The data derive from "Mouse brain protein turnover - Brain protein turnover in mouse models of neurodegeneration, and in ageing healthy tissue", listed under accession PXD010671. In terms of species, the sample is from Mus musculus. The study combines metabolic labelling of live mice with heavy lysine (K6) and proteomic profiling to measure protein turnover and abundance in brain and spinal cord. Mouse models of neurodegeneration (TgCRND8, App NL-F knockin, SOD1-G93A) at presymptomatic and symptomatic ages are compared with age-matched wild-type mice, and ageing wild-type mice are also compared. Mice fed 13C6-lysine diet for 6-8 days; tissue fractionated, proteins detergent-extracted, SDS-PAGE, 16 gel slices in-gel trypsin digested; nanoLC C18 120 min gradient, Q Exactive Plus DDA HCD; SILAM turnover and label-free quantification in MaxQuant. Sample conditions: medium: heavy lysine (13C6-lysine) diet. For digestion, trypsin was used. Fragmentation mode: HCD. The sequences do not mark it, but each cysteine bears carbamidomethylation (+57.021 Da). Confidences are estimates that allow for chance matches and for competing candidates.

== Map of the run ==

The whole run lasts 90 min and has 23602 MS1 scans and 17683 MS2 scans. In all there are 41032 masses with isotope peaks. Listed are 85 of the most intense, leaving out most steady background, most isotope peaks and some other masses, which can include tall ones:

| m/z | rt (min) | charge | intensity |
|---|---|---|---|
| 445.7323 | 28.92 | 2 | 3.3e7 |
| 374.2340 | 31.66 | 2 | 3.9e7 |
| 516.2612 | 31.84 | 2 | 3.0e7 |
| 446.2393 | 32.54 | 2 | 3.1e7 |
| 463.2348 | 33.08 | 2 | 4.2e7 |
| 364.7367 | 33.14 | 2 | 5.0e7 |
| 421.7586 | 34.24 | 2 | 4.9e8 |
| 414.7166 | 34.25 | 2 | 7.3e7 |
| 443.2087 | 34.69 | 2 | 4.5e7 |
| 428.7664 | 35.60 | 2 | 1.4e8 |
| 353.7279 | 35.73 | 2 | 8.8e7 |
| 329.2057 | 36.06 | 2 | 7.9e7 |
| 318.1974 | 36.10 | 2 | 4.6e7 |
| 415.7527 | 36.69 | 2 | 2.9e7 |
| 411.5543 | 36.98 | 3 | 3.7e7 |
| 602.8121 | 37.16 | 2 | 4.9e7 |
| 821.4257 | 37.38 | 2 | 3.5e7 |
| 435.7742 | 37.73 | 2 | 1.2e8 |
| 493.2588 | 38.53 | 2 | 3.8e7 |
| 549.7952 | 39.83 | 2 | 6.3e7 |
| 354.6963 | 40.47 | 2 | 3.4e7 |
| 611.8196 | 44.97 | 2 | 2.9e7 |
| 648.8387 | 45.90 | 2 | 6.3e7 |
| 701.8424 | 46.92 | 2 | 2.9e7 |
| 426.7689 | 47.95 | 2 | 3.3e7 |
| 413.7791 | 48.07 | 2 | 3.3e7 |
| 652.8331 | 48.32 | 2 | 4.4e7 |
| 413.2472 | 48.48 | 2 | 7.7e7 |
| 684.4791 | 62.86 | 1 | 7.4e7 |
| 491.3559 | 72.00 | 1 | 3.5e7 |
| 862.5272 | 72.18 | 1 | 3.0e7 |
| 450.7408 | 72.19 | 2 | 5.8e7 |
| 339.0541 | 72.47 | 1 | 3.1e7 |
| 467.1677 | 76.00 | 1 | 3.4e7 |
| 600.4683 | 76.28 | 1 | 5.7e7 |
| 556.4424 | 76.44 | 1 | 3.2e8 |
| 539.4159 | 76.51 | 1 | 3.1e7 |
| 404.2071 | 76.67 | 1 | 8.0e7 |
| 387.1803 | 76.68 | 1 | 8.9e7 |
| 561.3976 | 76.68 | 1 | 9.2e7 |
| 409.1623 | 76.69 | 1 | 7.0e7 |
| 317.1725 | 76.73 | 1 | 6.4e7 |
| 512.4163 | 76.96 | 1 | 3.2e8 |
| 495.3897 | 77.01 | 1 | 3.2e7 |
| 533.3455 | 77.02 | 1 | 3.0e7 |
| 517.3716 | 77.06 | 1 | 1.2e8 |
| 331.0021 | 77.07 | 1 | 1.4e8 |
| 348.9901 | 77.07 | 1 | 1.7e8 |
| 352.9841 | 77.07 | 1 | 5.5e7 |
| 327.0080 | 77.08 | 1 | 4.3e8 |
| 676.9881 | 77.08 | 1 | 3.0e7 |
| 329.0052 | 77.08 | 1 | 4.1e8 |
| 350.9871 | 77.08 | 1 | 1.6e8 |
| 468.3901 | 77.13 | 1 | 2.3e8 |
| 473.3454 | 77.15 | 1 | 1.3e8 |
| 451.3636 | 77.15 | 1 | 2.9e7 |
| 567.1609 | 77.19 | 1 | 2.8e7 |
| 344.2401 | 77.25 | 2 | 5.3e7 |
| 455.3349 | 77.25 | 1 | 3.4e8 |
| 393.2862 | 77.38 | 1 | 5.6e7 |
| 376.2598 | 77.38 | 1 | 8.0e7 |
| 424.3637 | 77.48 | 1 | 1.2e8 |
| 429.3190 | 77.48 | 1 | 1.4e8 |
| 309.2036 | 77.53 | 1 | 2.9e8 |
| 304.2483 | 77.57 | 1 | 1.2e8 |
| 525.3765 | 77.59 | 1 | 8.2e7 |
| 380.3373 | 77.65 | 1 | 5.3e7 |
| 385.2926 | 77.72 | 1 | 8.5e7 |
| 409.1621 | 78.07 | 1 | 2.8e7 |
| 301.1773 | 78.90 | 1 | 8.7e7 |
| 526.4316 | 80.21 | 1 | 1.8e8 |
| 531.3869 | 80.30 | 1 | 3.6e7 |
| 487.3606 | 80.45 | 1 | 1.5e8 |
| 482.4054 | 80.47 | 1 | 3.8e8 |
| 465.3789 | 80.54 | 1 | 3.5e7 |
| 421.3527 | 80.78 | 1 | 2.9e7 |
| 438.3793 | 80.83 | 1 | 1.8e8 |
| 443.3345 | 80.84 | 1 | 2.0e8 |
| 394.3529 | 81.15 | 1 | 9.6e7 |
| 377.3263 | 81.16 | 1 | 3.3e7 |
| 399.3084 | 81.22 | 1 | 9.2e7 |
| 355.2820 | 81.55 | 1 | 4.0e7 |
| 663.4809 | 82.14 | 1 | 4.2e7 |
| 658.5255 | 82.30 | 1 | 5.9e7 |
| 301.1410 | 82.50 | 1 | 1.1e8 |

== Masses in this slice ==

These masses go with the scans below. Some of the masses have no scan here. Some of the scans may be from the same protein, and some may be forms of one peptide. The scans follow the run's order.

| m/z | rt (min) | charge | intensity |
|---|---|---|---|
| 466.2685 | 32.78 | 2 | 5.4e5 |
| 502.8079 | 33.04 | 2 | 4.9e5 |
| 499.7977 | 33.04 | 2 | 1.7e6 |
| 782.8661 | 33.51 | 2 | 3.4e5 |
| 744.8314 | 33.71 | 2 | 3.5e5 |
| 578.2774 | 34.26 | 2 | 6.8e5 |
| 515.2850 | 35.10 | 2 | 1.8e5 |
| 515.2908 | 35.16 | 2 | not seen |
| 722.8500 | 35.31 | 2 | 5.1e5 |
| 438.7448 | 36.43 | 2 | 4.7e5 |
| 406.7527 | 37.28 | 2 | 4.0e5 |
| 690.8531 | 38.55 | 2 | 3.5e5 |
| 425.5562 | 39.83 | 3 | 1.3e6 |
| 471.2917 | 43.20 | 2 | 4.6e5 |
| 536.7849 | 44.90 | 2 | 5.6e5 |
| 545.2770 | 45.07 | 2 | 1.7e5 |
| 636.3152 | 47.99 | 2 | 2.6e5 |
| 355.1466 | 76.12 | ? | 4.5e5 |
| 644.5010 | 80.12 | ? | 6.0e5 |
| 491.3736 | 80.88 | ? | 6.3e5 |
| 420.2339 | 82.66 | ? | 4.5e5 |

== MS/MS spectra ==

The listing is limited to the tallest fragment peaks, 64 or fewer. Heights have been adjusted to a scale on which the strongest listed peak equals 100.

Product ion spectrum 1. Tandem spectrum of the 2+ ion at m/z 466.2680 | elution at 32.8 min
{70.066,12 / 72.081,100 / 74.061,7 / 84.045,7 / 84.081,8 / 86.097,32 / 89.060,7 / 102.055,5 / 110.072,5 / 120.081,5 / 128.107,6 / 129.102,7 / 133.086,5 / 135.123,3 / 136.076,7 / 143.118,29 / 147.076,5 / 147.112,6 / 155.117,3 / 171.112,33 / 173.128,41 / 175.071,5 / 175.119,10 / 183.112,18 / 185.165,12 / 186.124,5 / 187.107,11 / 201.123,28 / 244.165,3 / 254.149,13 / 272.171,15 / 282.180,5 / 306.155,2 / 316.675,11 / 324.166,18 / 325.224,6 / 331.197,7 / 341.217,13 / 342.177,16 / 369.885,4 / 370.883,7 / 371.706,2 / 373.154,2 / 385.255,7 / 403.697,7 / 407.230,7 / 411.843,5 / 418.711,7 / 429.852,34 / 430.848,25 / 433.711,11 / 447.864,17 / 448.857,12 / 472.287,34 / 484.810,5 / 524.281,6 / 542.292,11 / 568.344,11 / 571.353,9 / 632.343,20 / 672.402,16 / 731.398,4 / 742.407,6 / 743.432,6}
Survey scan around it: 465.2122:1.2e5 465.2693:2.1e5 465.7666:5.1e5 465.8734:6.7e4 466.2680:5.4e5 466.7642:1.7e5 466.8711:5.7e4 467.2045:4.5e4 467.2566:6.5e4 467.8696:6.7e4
Likeliest peptide: VTVPQM(+15.99)IK - good
Identified fragments: Imm-V (72.08) | a2 (173.13) | Imm-L/I (86.10) | b2 (201.12) | y5 (632.34) | b2-H2O (183.11) | Imm-P (70.07) | y5-CH4SO (568.34) | y5++ (316.68) | Imm-K-NH3 (84.08) | Imm-Q-NH3 (84.05) | y3 (407.23) | y1-H2O (129.10) | Imm-T (74.06) | y1 (147.11) | b3-H2O (282.18) | internal PQM(+15.99) (373.15)

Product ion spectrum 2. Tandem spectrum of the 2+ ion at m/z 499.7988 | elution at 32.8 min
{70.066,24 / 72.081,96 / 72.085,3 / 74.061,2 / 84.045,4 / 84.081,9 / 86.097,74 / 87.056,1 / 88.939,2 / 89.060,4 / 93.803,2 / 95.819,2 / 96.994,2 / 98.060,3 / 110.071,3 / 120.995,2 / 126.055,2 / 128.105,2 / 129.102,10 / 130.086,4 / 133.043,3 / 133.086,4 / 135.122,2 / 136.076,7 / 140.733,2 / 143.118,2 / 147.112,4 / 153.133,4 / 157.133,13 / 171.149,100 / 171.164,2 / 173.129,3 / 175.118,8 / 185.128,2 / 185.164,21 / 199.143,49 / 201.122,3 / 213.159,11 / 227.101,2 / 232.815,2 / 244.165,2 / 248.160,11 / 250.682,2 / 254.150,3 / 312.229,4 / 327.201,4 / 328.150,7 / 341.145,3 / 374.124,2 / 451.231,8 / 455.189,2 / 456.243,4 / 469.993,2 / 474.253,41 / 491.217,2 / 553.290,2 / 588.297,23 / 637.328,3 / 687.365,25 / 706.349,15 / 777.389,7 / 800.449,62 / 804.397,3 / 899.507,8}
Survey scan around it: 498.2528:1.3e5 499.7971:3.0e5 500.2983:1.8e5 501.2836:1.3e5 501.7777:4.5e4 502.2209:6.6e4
Likeliest peptide: VVIVNPETK - firm
Identified fragments: a2 (171.15) | Imm-V (72.08) | Imm-L/I (86.10) | y7 (800.45) | b2 (199.14) | y4 (474.25) | y6 (687.37) | Imm-P (70.07) | y5 (588.30) | internal VI-CO (185.16) | internal VI (213.16) | y2 (248.16) | y1-H2O (129.10) | Imm-K-NH3 (84.08) | y8 (899.51) | internal PET (328.15) | Imm-E-H2O (84.05) | b3 (312.23) | internal IVN (327.20) | y1 (147.11) | y4-H2O (456.24) | y1-NH3 (130.09) | internal NPE (341.15) | internal PE (227.10) | Imm-T (74.06) | Imm-N (87.06)

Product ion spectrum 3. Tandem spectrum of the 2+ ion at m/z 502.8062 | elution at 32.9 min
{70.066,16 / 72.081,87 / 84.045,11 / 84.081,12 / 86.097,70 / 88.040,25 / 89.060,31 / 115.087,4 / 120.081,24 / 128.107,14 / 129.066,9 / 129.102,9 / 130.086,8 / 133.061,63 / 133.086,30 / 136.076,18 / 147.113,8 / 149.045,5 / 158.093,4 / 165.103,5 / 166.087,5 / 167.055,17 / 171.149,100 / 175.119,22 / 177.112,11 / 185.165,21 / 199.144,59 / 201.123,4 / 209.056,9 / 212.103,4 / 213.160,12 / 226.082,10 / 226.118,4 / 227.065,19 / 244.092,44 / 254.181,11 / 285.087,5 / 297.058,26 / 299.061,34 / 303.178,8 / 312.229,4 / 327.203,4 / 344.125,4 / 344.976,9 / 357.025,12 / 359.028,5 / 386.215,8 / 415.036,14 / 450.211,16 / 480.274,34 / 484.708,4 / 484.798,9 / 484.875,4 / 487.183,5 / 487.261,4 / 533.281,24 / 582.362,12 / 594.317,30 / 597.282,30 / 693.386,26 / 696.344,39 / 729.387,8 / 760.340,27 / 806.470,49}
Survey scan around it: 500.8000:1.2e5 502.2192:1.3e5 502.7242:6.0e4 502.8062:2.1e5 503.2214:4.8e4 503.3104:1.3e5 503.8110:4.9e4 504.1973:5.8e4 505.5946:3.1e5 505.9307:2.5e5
Compared with scan 2, this peptide measures about 6.01 Da heavier. Shared peaks include that scan's b2 and b3. Shifted by that mass: scan 2's y2 to 254.18, y4 to 480.27, y5 to 594.32, y6 to 693.39, y7 to 806.47.
Likeliest peptide: VVIVNPETK(+6.02) - firm
Identified fragments: a2 (171.15) | Imm-V (72.08) | Imm-L/I (86.10) | b2 (199.14) | y7 (806.47) | y4 (480.27) | y5 (594.32) | y6 (693.39) | Imm-P (70.07) | Imm-E-H2O (84.05) | y2 (254.18) | internal IVN (327.20) | b3 (312.23)

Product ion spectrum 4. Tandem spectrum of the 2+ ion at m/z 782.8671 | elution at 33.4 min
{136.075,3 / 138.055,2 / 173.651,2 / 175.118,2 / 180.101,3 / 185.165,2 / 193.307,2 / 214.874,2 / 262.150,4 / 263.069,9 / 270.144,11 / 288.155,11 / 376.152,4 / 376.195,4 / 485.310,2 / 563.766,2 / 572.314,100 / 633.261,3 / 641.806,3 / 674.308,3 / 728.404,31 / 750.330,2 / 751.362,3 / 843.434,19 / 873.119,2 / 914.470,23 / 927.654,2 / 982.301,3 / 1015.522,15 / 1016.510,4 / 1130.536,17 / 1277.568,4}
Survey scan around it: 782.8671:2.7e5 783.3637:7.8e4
Likeliest peptide: SSLM(+15.99)DTADGVPVNSR - firm
Identified fragments: y5 (572.31) | y7 (728.40) | y9 (914.47) | y8 (843.43) | y11 (1130.54) | y10 (1015.52) | b3 (288.16) | b3-H2O (270.14) | internal M(+15.99)D (263.07) | y3 (376.20) | internal LM(+15.99)D (376.15) | y2 (262.15) | y12 (1277.57) | b6-H2O (633.26) | y1 (175.12)

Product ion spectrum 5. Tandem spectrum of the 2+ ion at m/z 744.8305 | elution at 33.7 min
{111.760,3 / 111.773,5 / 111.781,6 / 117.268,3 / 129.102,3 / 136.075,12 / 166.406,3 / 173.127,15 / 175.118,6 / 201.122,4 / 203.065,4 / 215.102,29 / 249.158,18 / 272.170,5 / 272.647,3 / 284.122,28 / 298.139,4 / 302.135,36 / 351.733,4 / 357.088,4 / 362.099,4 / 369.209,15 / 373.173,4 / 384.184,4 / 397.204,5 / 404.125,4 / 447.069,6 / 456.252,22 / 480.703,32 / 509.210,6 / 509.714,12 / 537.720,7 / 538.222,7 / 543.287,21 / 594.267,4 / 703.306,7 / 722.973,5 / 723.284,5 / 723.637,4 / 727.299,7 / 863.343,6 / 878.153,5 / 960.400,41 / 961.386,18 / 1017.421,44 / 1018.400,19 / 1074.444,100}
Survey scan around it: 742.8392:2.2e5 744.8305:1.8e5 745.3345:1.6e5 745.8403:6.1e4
Likeliest peptide: VDSLGGPCCSPSPR - firm
Identified fragments: y10 (1074.44) | y9 (1017.42) | y8 (960.40) | b3 (302.14) | y8++ (480.70) | b2 (215.10) | b3-H2O (284.12) | y4 (456.25) | y5 (543.29) | internal SL-CO (173.13) | y10++ isotope (538.22) | y10++ (537.72) | y6 (703.31) | y1 (175.12) | y7 (863.34) | y9++ (509.21) | y2 (272.17) | b4-H2O (397.20) | internal SL (201.12) | internal DS (203.07) | y11++ (594.27) | internal DSLG (373.17)

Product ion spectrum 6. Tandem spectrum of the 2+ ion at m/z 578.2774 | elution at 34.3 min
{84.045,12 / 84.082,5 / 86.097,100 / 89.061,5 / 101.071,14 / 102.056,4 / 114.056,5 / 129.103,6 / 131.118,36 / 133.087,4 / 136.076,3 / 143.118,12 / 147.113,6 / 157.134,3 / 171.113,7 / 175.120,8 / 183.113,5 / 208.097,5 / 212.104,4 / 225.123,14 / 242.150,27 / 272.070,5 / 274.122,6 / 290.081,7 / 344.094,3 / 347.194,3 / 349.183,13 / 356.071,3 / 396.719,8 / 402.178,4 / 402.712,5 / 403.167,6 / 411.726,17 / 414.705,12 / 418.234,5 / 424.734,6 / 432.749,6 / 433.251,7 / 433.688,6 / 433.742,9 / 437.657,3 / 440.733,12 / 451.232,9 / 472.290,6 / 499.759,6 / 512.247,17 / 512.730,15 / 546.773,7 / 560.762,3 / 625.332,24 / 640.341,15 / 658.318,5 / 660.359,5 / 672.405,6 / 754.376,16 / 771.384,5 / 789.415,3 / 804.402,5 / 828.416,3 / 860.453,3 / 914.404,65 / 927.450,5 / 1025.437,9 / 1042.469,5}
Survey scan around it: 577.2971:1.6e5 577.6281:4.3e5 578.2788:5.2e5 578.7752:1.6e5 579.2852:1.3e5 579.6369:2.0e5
Likeliest peptide: LQCELYSSR - firm
Identified fragments: Imm-L/I (86.10) | y7 (914.40) | b2 (242.15) | y5 (625.33) | y4 (512.25) | y6 (754.38) | y8-H2O++ (512.73) | b2-NH3 (225.12) | Imm-Q (101.07) | y3 (349.18) | Imm-E-H2O (84.05) | y8-NH3 (1025.44) | y1 (175.12) | internal CE (290.08) | internal CEL (403.17) | y8 (1042.47) | internal CE-H2O (272.07) | Imm-E (102.06) | b3 (402.18) | Imm-Y (136.08)

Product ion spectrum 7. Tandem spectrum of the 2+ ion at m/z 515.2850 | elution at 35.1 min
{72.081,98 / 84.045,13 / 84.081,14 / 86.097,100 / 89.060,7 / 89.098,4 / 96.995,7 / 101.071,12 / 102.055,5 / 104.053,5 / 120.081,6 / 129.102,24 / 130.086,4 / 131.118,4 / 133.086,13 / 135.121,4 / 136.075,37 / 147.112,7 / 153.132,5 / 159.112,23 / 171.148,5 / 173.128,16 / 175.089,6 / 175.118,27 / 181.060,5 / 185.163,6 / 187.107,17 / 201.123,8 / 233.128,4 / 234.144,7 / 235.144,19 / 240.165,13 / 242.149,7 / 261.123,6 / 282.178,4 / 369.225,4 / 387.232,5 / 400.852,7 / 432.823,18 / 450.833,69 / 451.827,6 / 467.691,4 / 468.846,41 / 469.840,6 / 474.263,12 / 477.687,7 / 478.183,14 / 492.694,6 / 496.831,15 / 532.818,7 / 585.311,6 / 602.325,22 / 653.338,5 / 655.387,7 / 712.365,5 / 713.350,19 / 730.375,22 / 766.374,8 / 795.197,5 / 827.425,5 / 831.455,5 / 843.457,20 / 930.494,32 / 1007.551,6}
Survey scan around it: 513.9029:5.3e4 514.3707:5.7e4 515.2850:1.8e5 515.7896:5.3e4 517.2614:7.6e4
Likeliest peptide: VSLQQSFSK(+6.02) - firm
Identified fragments: Imm-L/I (86.10) | Imm-V (72.08) | y8 (930.49) | a2 (159.11) | y5 (602.33) | y6 (730.38) | y7 (843.46) | y6-NH3 (713.35) | b2 (187.11) | internal SL-CO (173.13) | y2 (240.17) | Imm-Q-NH3 (84.05) | Imm-Q (101.07) | y4 (474.26) | internal SL (201.12) | internal LQ (242.15) | Imm-F (120.08) | y3 (387.23) | y6-H2O (712.37) | y1 (153.13) | b3-H2O (282.18) | y1-H2O (135.12) | y3-H2O (369.23)

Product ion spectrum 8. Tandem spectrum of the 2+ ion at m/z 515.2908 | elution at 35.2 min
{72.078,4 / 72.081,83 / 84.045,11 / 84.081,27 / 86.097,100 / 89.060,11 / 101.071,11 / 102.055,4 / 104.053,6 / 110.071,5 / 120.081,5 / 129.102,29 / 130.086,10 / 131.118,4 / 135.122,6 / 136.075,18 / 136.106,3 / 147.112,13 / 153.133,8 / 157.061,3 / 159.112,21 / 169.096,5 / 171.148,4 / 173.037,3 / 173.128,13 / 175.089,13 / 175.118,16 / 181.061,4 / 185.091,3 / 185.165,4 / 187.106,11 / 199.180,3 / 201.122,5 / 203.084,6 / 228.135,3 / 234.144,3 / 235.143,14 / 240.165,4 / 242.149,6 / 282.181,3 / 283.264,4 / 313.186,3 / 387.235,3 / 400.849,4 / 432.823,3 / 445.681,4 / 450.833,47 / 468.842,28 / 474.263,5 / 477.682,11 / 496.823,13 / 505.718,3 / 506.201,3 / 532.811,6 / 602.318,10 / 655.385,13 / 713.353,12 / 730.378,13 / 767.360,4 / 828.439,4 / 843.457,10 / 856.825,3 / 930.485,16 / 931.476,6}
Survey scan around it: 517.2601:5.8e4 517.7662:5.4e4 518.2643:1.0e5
Same precursor as scan 7 and at about the same time. Recurring here: that scan's y1, y2, y3, y4, y5, y6, y7 and y8.
Likeliest peptide: VSLQQSFSK(+6.02) - firm
Identified fragments: Imm-L/I (86.10) | Imm-V (72.08) | a2 (159.11) | y8 (930.49) | y6 (730.38) | internal SL-CO (173.13) | y6-NH3 (713.35) | Imm-Q (101.07) | Imm-Q-NH3 (84.05) | b2 (187.11) | y5 (602.32) | y7 (843.46) | y1 (153.13) | y1-H2O (135.12) | internal LQ (242.15) | internal SL (201.12) | y4 (474.26) | b2-H2O (169.10) | Imm-F (120.08) | y2 (240.17) | y3 (387.24) | y1-NH3 (136.11) | b3-H2O (282.18)

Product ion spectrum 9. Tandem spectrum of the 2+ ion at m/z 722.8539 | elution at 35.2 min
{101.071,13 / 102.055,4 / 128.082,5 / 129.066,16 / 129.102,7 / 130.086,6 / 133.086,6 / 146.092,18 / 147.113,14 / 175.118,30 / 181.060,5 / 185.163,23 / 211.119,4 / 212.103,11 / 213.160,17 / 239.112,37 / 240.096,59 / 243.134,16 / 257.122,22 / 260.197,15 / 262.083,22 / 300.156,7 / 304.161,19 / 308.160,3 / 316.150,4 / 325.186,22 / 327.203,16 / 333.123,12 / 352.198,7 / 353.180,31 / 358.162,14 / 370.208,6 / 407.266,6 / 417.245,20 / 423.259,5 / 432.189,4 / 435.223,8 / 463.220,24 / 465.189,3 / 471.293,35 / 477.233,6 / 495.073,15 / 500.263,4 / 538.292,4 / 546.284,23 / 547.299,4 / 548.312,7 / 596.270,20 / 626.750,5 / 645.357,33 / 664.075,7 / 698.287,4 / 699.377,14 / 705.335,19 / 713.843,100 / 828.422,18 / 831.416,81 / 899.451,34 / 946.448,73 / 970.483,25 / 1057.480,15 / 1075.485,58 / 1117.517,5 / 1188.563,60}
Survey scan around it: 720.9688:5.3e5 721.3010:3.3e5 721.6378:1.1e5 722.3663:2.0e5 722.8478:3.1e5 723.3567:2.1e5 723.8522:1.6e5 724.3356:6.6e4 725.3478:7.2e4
Likeliest peptide: QQLEDGEVEIER - firm
Identified fragments: parent-H2O++ (713.84) | y7 (831.42) | y8 (946.45) | y10 (1188.56) | b2-NH3 (240.10) | y9 (1075.49) | b2-H2O (239.11) | y5 (645.36) | b3-NH3 (353.18) | y1 (175.12) | y4 (546.28) | b2 (257.12) | y3 (417.25) | b5-H2O (596.27) | y2 (304.16) | internal LE (243.13) | y9-H2O (1057.48) | internal LED (358.16) | a1 (101.07) | b3-H2O (352.20) | b3 (370.21) | Imm-E (102.06)

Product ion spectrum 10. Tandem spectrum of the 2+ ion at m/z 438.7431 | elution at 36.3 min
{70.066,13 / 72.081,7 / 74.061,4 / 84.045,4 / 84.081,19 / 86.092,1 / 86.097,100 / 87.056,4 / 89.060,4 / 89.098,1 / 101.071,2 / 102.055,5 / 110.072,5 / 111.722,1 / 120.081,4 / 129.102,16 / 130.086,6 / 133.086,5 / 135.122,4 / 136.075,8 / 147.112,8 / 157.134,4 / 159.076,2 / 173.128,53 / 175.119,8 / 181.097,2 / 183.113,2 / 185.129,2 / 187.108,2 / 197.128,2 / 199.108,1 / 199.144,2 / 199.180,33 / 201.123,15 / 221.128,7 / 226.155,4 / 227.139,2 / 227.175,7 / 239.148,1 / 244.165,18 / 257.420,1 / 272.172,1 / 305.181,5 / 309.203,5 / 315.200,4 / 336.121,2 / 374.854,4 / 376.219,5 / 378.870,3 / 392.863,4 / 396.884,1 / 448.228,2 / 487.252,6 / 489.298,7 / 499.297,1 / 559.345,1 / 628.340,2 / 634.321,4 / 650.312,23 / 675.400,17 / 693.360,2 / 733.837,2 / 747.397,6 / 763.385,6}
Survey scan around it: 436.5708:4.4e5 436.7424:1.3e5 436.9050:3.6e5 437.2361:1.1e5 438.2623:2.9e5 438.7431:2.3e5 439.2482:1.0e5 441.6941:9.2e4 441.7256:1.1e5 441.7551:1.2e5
Likeliest peptide: LLYGDAPK - firm
Identified fragments: Imm-L/I (86.10) | a2 (199.18) | y6 (650.31) | Imm-K-NH3 (84.08) | y2 (244.17) | y1-H2O (129.10) | Imm-P (70.07) | y1 (147.11) | Imm-Y (136.08) | b2 (227.18) | y7 (763.39) | y5 (487.25) | y1-NH3 (130.09) | y2-H2O (226.16) | y3 (315.20) | y2-NH3 (227.14) | internal YGD (336.12)
Likely also present: SLSVIASAK, charge 2, m/z 438.26; its peaks: b2 (201.12) | y3 (305.18) | y4 (376.22) | y5 (489.30) | y7 (675.40)

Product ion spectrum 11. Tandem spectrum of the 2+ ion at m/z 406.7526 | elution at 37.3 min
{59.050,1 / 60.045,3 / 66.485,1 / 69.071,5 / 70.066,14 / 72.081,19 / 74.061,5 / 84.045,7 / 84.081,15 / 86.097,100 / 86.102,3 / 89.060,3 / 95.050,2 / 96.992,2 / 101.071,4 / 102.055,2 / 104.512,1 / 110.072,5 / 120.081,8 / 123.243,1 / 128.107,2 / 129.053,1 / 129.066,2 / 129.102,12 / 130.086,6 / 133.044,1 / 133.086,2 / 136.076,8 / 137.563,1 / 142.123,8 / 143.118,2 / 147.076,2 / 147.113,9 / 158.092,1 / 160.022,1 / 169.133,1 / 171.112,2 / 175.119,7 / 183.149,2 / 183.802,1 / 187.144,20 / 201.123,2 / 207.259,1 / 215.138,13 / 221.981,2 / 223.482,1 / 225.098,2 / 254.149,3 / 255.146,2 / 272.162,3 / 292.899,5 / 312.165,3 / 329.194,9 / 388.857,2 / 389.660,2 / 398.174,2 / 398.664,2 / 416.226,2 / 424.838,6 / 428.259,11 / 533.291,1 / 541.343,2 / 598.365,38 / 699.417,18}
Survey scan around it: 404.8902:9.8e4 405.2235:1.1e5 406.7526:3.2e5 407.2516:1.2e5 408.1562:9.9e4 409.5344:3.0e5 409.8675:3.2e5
Likeliest peptide: ITGLVGPR - firm
Identified fragments: Imm-L/I (86.10) | y6 (598.37) | a2 (187.14) | Imm-V (72.08) | y7 (699.42) | Imm-P (70.07) | b2 (215.14) | y4 (428.26) | y3 (329.19) | y1 (175.12) | Imm-T (74.06) | y3-NH3 (312.17) | b3 (272.16) | b3-H2O (254.15) | internal GL-CO (143.12) | internal GL (171.11) | b6 (541.34) | y2-NH3 (255.15) | y1-NH3 (158.09)

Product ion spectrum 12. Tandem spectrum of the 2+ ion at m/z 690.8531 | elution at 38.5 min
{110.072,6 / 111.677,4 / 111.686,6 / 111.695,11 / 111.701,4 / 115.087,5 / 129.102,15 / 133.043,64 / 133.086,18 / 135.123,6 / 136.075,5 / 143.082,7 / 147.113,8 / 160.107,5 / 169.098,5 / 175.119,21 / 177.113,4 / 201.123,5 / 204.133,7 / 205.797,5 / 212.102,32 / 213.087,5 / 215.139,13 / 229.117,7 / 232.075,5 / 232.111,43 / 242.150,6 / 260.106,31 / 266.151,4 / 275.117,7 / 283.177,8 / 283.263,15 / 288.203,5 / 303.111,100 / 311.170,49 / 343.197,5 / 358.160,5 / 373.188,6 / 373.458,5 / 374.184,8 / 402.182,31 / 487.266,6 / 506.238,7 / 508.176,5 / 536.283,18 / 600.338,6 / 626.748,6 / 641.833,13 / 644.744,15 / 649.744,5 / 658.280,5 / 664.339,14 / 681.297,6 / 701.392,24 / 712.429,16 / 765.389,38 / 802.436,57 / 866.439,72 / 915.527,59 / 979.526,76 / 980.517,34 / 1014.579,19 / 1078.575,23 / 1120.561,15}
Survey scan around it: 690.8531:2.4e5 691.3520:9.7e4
Likeliest peptide: AACVLTTQTLM(+15.99)R - firm
Identified fragments: b3 (303.11) | y8 (979.53) | y7 (866.44) | Imm-C(cam) (133.04) | y8-CH4SO (915.53) | y7-CH4SO (802.44) | y6 (765.39) | b4 (402.18) | y6-CH4SO (701.39) | y9 (1078.58) | y1 (175.12) | y4 (536.28) | y5 (664.34) | a4 (374.18) | a3 (275.12) | b2 (143.08) | internal CVL (373.19) | internal QTL (343.20) | a2 (115.09)

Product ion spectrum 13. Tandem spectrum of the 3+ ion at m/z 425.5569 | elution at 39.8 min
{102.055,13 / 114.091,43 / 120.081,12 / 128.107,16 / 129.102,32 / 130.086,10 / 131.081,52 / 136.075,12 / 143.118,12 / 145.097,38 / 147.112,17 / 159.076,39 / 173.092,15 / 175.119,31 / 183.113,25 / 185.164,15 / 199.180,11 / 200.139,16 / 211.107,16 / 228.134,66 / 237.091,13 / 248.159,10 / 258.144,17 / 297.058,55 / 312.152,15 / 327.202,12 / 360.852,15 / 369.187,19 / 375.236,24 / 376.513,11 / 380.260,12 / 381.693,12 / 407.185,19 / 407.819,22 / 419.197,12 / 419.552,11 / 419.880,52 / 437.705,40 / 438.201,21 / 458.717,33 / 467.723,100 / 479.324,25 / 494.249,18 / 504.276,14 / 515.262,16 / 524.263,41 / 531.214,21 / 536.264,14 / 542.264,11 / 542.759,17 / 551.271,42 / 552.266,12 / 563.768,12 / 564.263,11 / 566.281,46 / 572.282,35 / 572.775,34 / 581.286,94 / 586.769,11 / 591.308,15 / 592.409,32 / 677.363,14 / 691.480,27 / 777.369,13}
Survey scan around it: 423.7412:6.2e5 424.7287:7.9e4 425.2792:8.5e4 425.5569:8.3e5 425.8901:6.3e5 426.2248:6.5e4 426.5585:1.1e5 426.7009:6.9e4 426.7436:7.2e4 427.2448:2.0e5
Likeliest peptide: no confident match

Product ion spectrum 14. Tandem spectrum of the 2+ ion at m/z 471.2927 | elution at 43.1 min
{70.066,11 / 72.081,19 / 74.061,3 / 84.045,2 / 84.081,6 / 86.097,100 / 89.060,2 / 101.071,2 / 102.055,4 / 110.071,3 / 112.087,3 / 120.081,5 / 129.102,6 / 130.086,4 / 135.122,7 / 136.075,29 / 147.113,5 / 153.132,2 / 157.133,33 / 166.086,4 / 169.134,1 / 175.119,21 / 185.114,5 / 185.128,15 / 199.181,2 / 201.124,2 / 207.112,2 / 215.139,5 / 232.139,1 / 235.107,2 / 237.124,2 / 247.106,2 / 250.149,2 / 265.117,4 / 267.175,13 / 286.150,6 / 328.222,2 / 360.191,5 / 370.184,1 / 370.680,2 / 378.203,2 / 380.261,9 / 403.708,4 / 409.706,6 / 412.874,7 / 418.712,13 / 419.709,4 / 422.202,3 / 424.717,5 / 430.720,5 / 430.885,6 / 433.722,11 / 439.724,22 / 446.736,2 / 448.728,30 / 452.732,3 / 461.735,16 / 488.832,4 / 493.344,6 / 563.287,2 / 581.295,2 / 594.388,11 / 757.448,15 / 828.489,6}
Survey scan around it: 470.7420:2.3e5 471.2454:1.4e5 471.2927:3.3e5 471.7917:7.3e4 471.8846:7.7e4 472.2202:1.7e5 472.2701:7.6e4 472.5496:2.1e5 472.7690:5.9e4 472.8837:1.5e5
Likeliest peptide: LAYTLLNK(+6.02) - firm
Identified fragments: Imm-L/I (86.10) | a2 (157.13) | Imm-Y (136.08) | b2 (185.13) | y6 (757.45) | y2 (267.18) | y5 (594.39) | y3 (380.26) | y1-H2O (135.12) | y7 (828.49) | y4 (493.34) | internal YTL-H2O (360.19) | internal TL (215.14) | internal YT (265.12) | Imm-T (74.06) | internal AY-CO (207.11) | internal YT-CO (237.12) | internal YT-H2O (247.11) | y1 (153.13) | internal AY (235.11) | internal YTL (378.20) | internal TLL (328.22) | y2-NH3 (250.15)

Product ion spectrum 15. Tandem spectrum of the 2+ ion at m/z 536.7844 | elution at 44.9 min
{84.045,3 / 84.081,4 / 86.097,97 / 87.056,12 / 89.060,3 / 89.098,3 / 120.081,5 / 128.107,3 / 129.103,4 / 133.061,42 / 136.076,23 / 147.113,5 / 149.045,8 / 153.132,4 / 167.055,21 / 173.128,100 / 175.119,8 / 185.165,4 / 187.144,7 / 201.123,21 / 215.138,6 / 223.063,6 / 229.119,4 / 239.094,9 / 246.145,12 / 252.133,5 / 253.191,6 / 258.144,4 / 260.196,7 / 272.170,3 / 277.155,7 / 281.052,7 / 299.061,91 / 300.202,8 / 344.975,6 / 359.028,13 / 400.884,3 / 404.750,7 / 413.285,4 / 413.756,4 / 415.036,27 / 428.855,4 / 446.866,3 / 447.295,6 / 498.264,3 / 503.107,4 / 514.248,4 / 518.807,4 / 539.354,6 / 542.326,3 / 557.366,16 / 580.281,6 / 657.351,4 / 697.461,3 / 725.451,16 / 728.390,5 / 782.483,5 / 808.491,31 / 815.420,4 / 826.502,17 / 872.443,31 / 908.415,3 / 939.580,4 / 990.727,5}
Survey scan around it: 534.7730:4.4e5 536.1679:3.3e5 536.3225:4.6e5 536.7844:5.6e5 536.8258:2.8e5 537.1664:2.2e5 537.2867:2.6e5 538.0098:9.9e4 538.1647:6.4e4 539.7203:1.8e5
Likeliest peptide: unassigned

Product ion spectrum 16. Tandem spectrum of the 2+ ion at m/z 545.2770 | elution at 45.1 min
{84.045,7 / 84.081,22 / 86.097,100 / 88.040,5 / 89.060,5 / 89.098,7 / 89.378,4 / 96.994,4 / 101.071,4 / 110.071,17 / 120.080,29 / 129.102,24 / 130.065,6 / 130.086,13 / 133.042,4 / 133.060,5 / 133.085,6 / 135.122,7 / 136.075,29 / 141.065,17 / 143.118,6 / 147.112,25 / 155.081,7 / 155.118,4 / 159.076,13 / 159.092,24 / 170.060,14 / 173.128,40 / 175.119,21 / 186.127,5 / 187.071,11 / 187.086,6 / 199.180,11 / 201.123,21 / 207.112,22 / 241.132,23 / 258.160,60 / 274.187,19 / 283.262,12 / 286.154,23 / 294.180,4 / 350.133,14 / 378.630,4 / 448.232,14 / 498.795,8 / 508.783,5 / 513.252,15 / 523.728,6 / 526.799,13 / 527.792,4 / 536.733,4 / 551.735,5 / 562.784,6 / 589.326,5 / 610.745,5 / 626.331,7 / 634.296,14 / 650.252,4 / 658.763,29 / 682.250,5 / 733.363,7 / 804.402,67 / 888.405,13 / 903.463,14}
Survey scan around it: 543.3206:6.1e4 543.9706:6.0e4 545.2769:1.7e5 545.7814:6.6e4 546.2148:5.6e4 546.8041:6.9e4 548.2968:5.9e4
Likeliest peptide: WVAVADICR - firm
Identified fragments: Imm-L/I (86.10) | y7 (804.40) | a2 (258.16) | Imm-W (159.09) | b2 (286.15) | y1 (175.12) | y5 (634.30) | y3 (448.23) | y8 (903.46) | y6 (733.36) | Imm-D (88.04) | Imm-C(cam) (133.04)

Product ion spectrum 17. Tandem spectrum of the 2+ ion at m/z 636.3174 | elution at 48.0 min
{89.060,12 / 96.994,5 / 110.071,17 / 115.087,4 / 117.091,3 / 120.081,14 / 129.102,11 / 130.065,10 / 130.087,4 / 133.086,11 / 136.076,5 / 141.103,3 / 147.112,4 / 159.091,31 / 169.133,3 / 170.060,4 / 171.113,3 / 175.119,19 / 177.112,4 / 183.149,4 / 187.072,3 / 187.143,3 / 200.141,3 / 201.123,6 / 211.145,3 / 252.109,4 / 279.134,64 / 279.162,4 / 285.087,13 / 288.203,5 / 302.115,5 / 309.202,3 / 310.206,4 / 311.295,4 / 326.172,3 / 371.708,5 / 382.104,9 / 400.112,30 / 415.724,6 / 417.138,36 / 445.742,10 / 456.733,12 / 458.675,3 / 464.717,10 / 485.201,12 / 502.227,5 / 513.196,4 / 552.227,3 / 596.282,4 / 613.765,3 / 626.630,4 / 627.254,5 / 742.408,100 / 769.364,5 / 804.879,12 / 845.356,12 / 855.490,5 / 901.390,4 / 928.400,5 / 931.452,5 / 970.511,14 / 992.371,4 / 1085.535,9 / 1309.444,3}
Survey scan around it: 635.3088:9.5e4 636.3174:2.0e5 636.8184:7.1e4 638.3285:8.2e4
Likeliest peptide: WDDIPVEELR - firm
Identified fragments: y6 (742.41) | b3 (417.14) | Imm-W (159.09) | y1 (175.12) | y8 (970.51) | y9 (1085.54) | y2 (288.20) | b2 (302.12) | y7 (855.49) | y6++ (371.71) | internal DIP (326.17)

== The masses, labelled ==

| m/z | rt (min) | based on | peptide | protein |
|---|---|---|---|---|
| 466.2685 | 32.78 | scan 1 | VTVPQM(+15.99)IK | Rasgrf1 |
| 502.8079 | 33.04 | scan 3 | VVIVNPETK(+6.02) | Dip2b |
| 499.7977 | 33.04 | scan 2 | VVIVNPETK | Dip2b |
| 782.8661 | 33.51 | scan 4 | SSLM(+15.99)DTADGVPVNSR | Dip2b |
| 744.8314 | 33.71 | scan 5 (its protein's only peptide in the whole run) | VDSLGGPCCSPSPR | Plch2 (or a close relative) (rests on one peptide) |
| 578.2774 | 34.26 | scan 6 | LQCELYSSR | Dip2b |
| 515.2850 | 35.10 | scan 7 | VSLQQSFSK(+6.02) | Dip2b |
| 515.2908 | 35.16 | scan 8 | VSLQQSFSK(+6.02) | Dip2b |
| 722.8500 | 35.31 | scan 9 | QQLEDGEVEIER | Rasgrf1 |
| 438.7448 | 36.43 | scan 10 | LLYGDAPK | Rasgrf1 |
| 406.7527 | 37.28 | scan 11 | ITGLVGPR | Lifr |
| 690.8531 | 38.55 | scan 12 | AACVLTTQTLM(+15.99)R | Dip2b |
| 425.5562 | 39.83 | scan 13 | no label | - |
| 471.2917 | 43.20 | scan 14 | LAYTLLNK(+6.02) | Dip2b (or a close relative) |
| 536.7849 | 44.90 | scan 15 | no label | - |
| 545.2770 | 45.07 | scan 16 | WVAVADICR | Rasgrf1 (or a close relative) |
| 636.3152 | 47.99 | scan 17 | WDDIPVEELR | Lifr |
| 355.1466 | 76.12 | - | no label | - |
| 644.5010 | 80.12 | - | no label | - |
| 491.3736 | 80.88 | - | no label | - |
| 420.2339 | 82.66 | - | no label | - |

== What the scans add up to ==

- Scans 1, 9, 10 and 16: 4 peptides of Ras-specific guanine nucleotide-releasing factor 1 (Rasgrf1, P27671). These scans cover residues 163-174, 606-613, 710-717 and 1102-1110 of its 1262 residues. 1 of the peptides could also come from a close relative.
- Scans 2, 3, 4, 6, 7, 8, 12 and 14: 6 peptides of Disco-interacting protein 2 homolog B (Dip2b, Q3UH60). These scans cover residues 255-269, 379-386, 1098-1109, 1183-1191, 1290-1298 and 1372-1380 of its 1574 residues. 1 of the peptides could also come from a close relative.
- Scans 11 and 17: 2 peptides of Leukemia inhibitory factor receptor (Lifr, P42703). These scans cover residues 353-360 and 739-748 of its 1092 residues.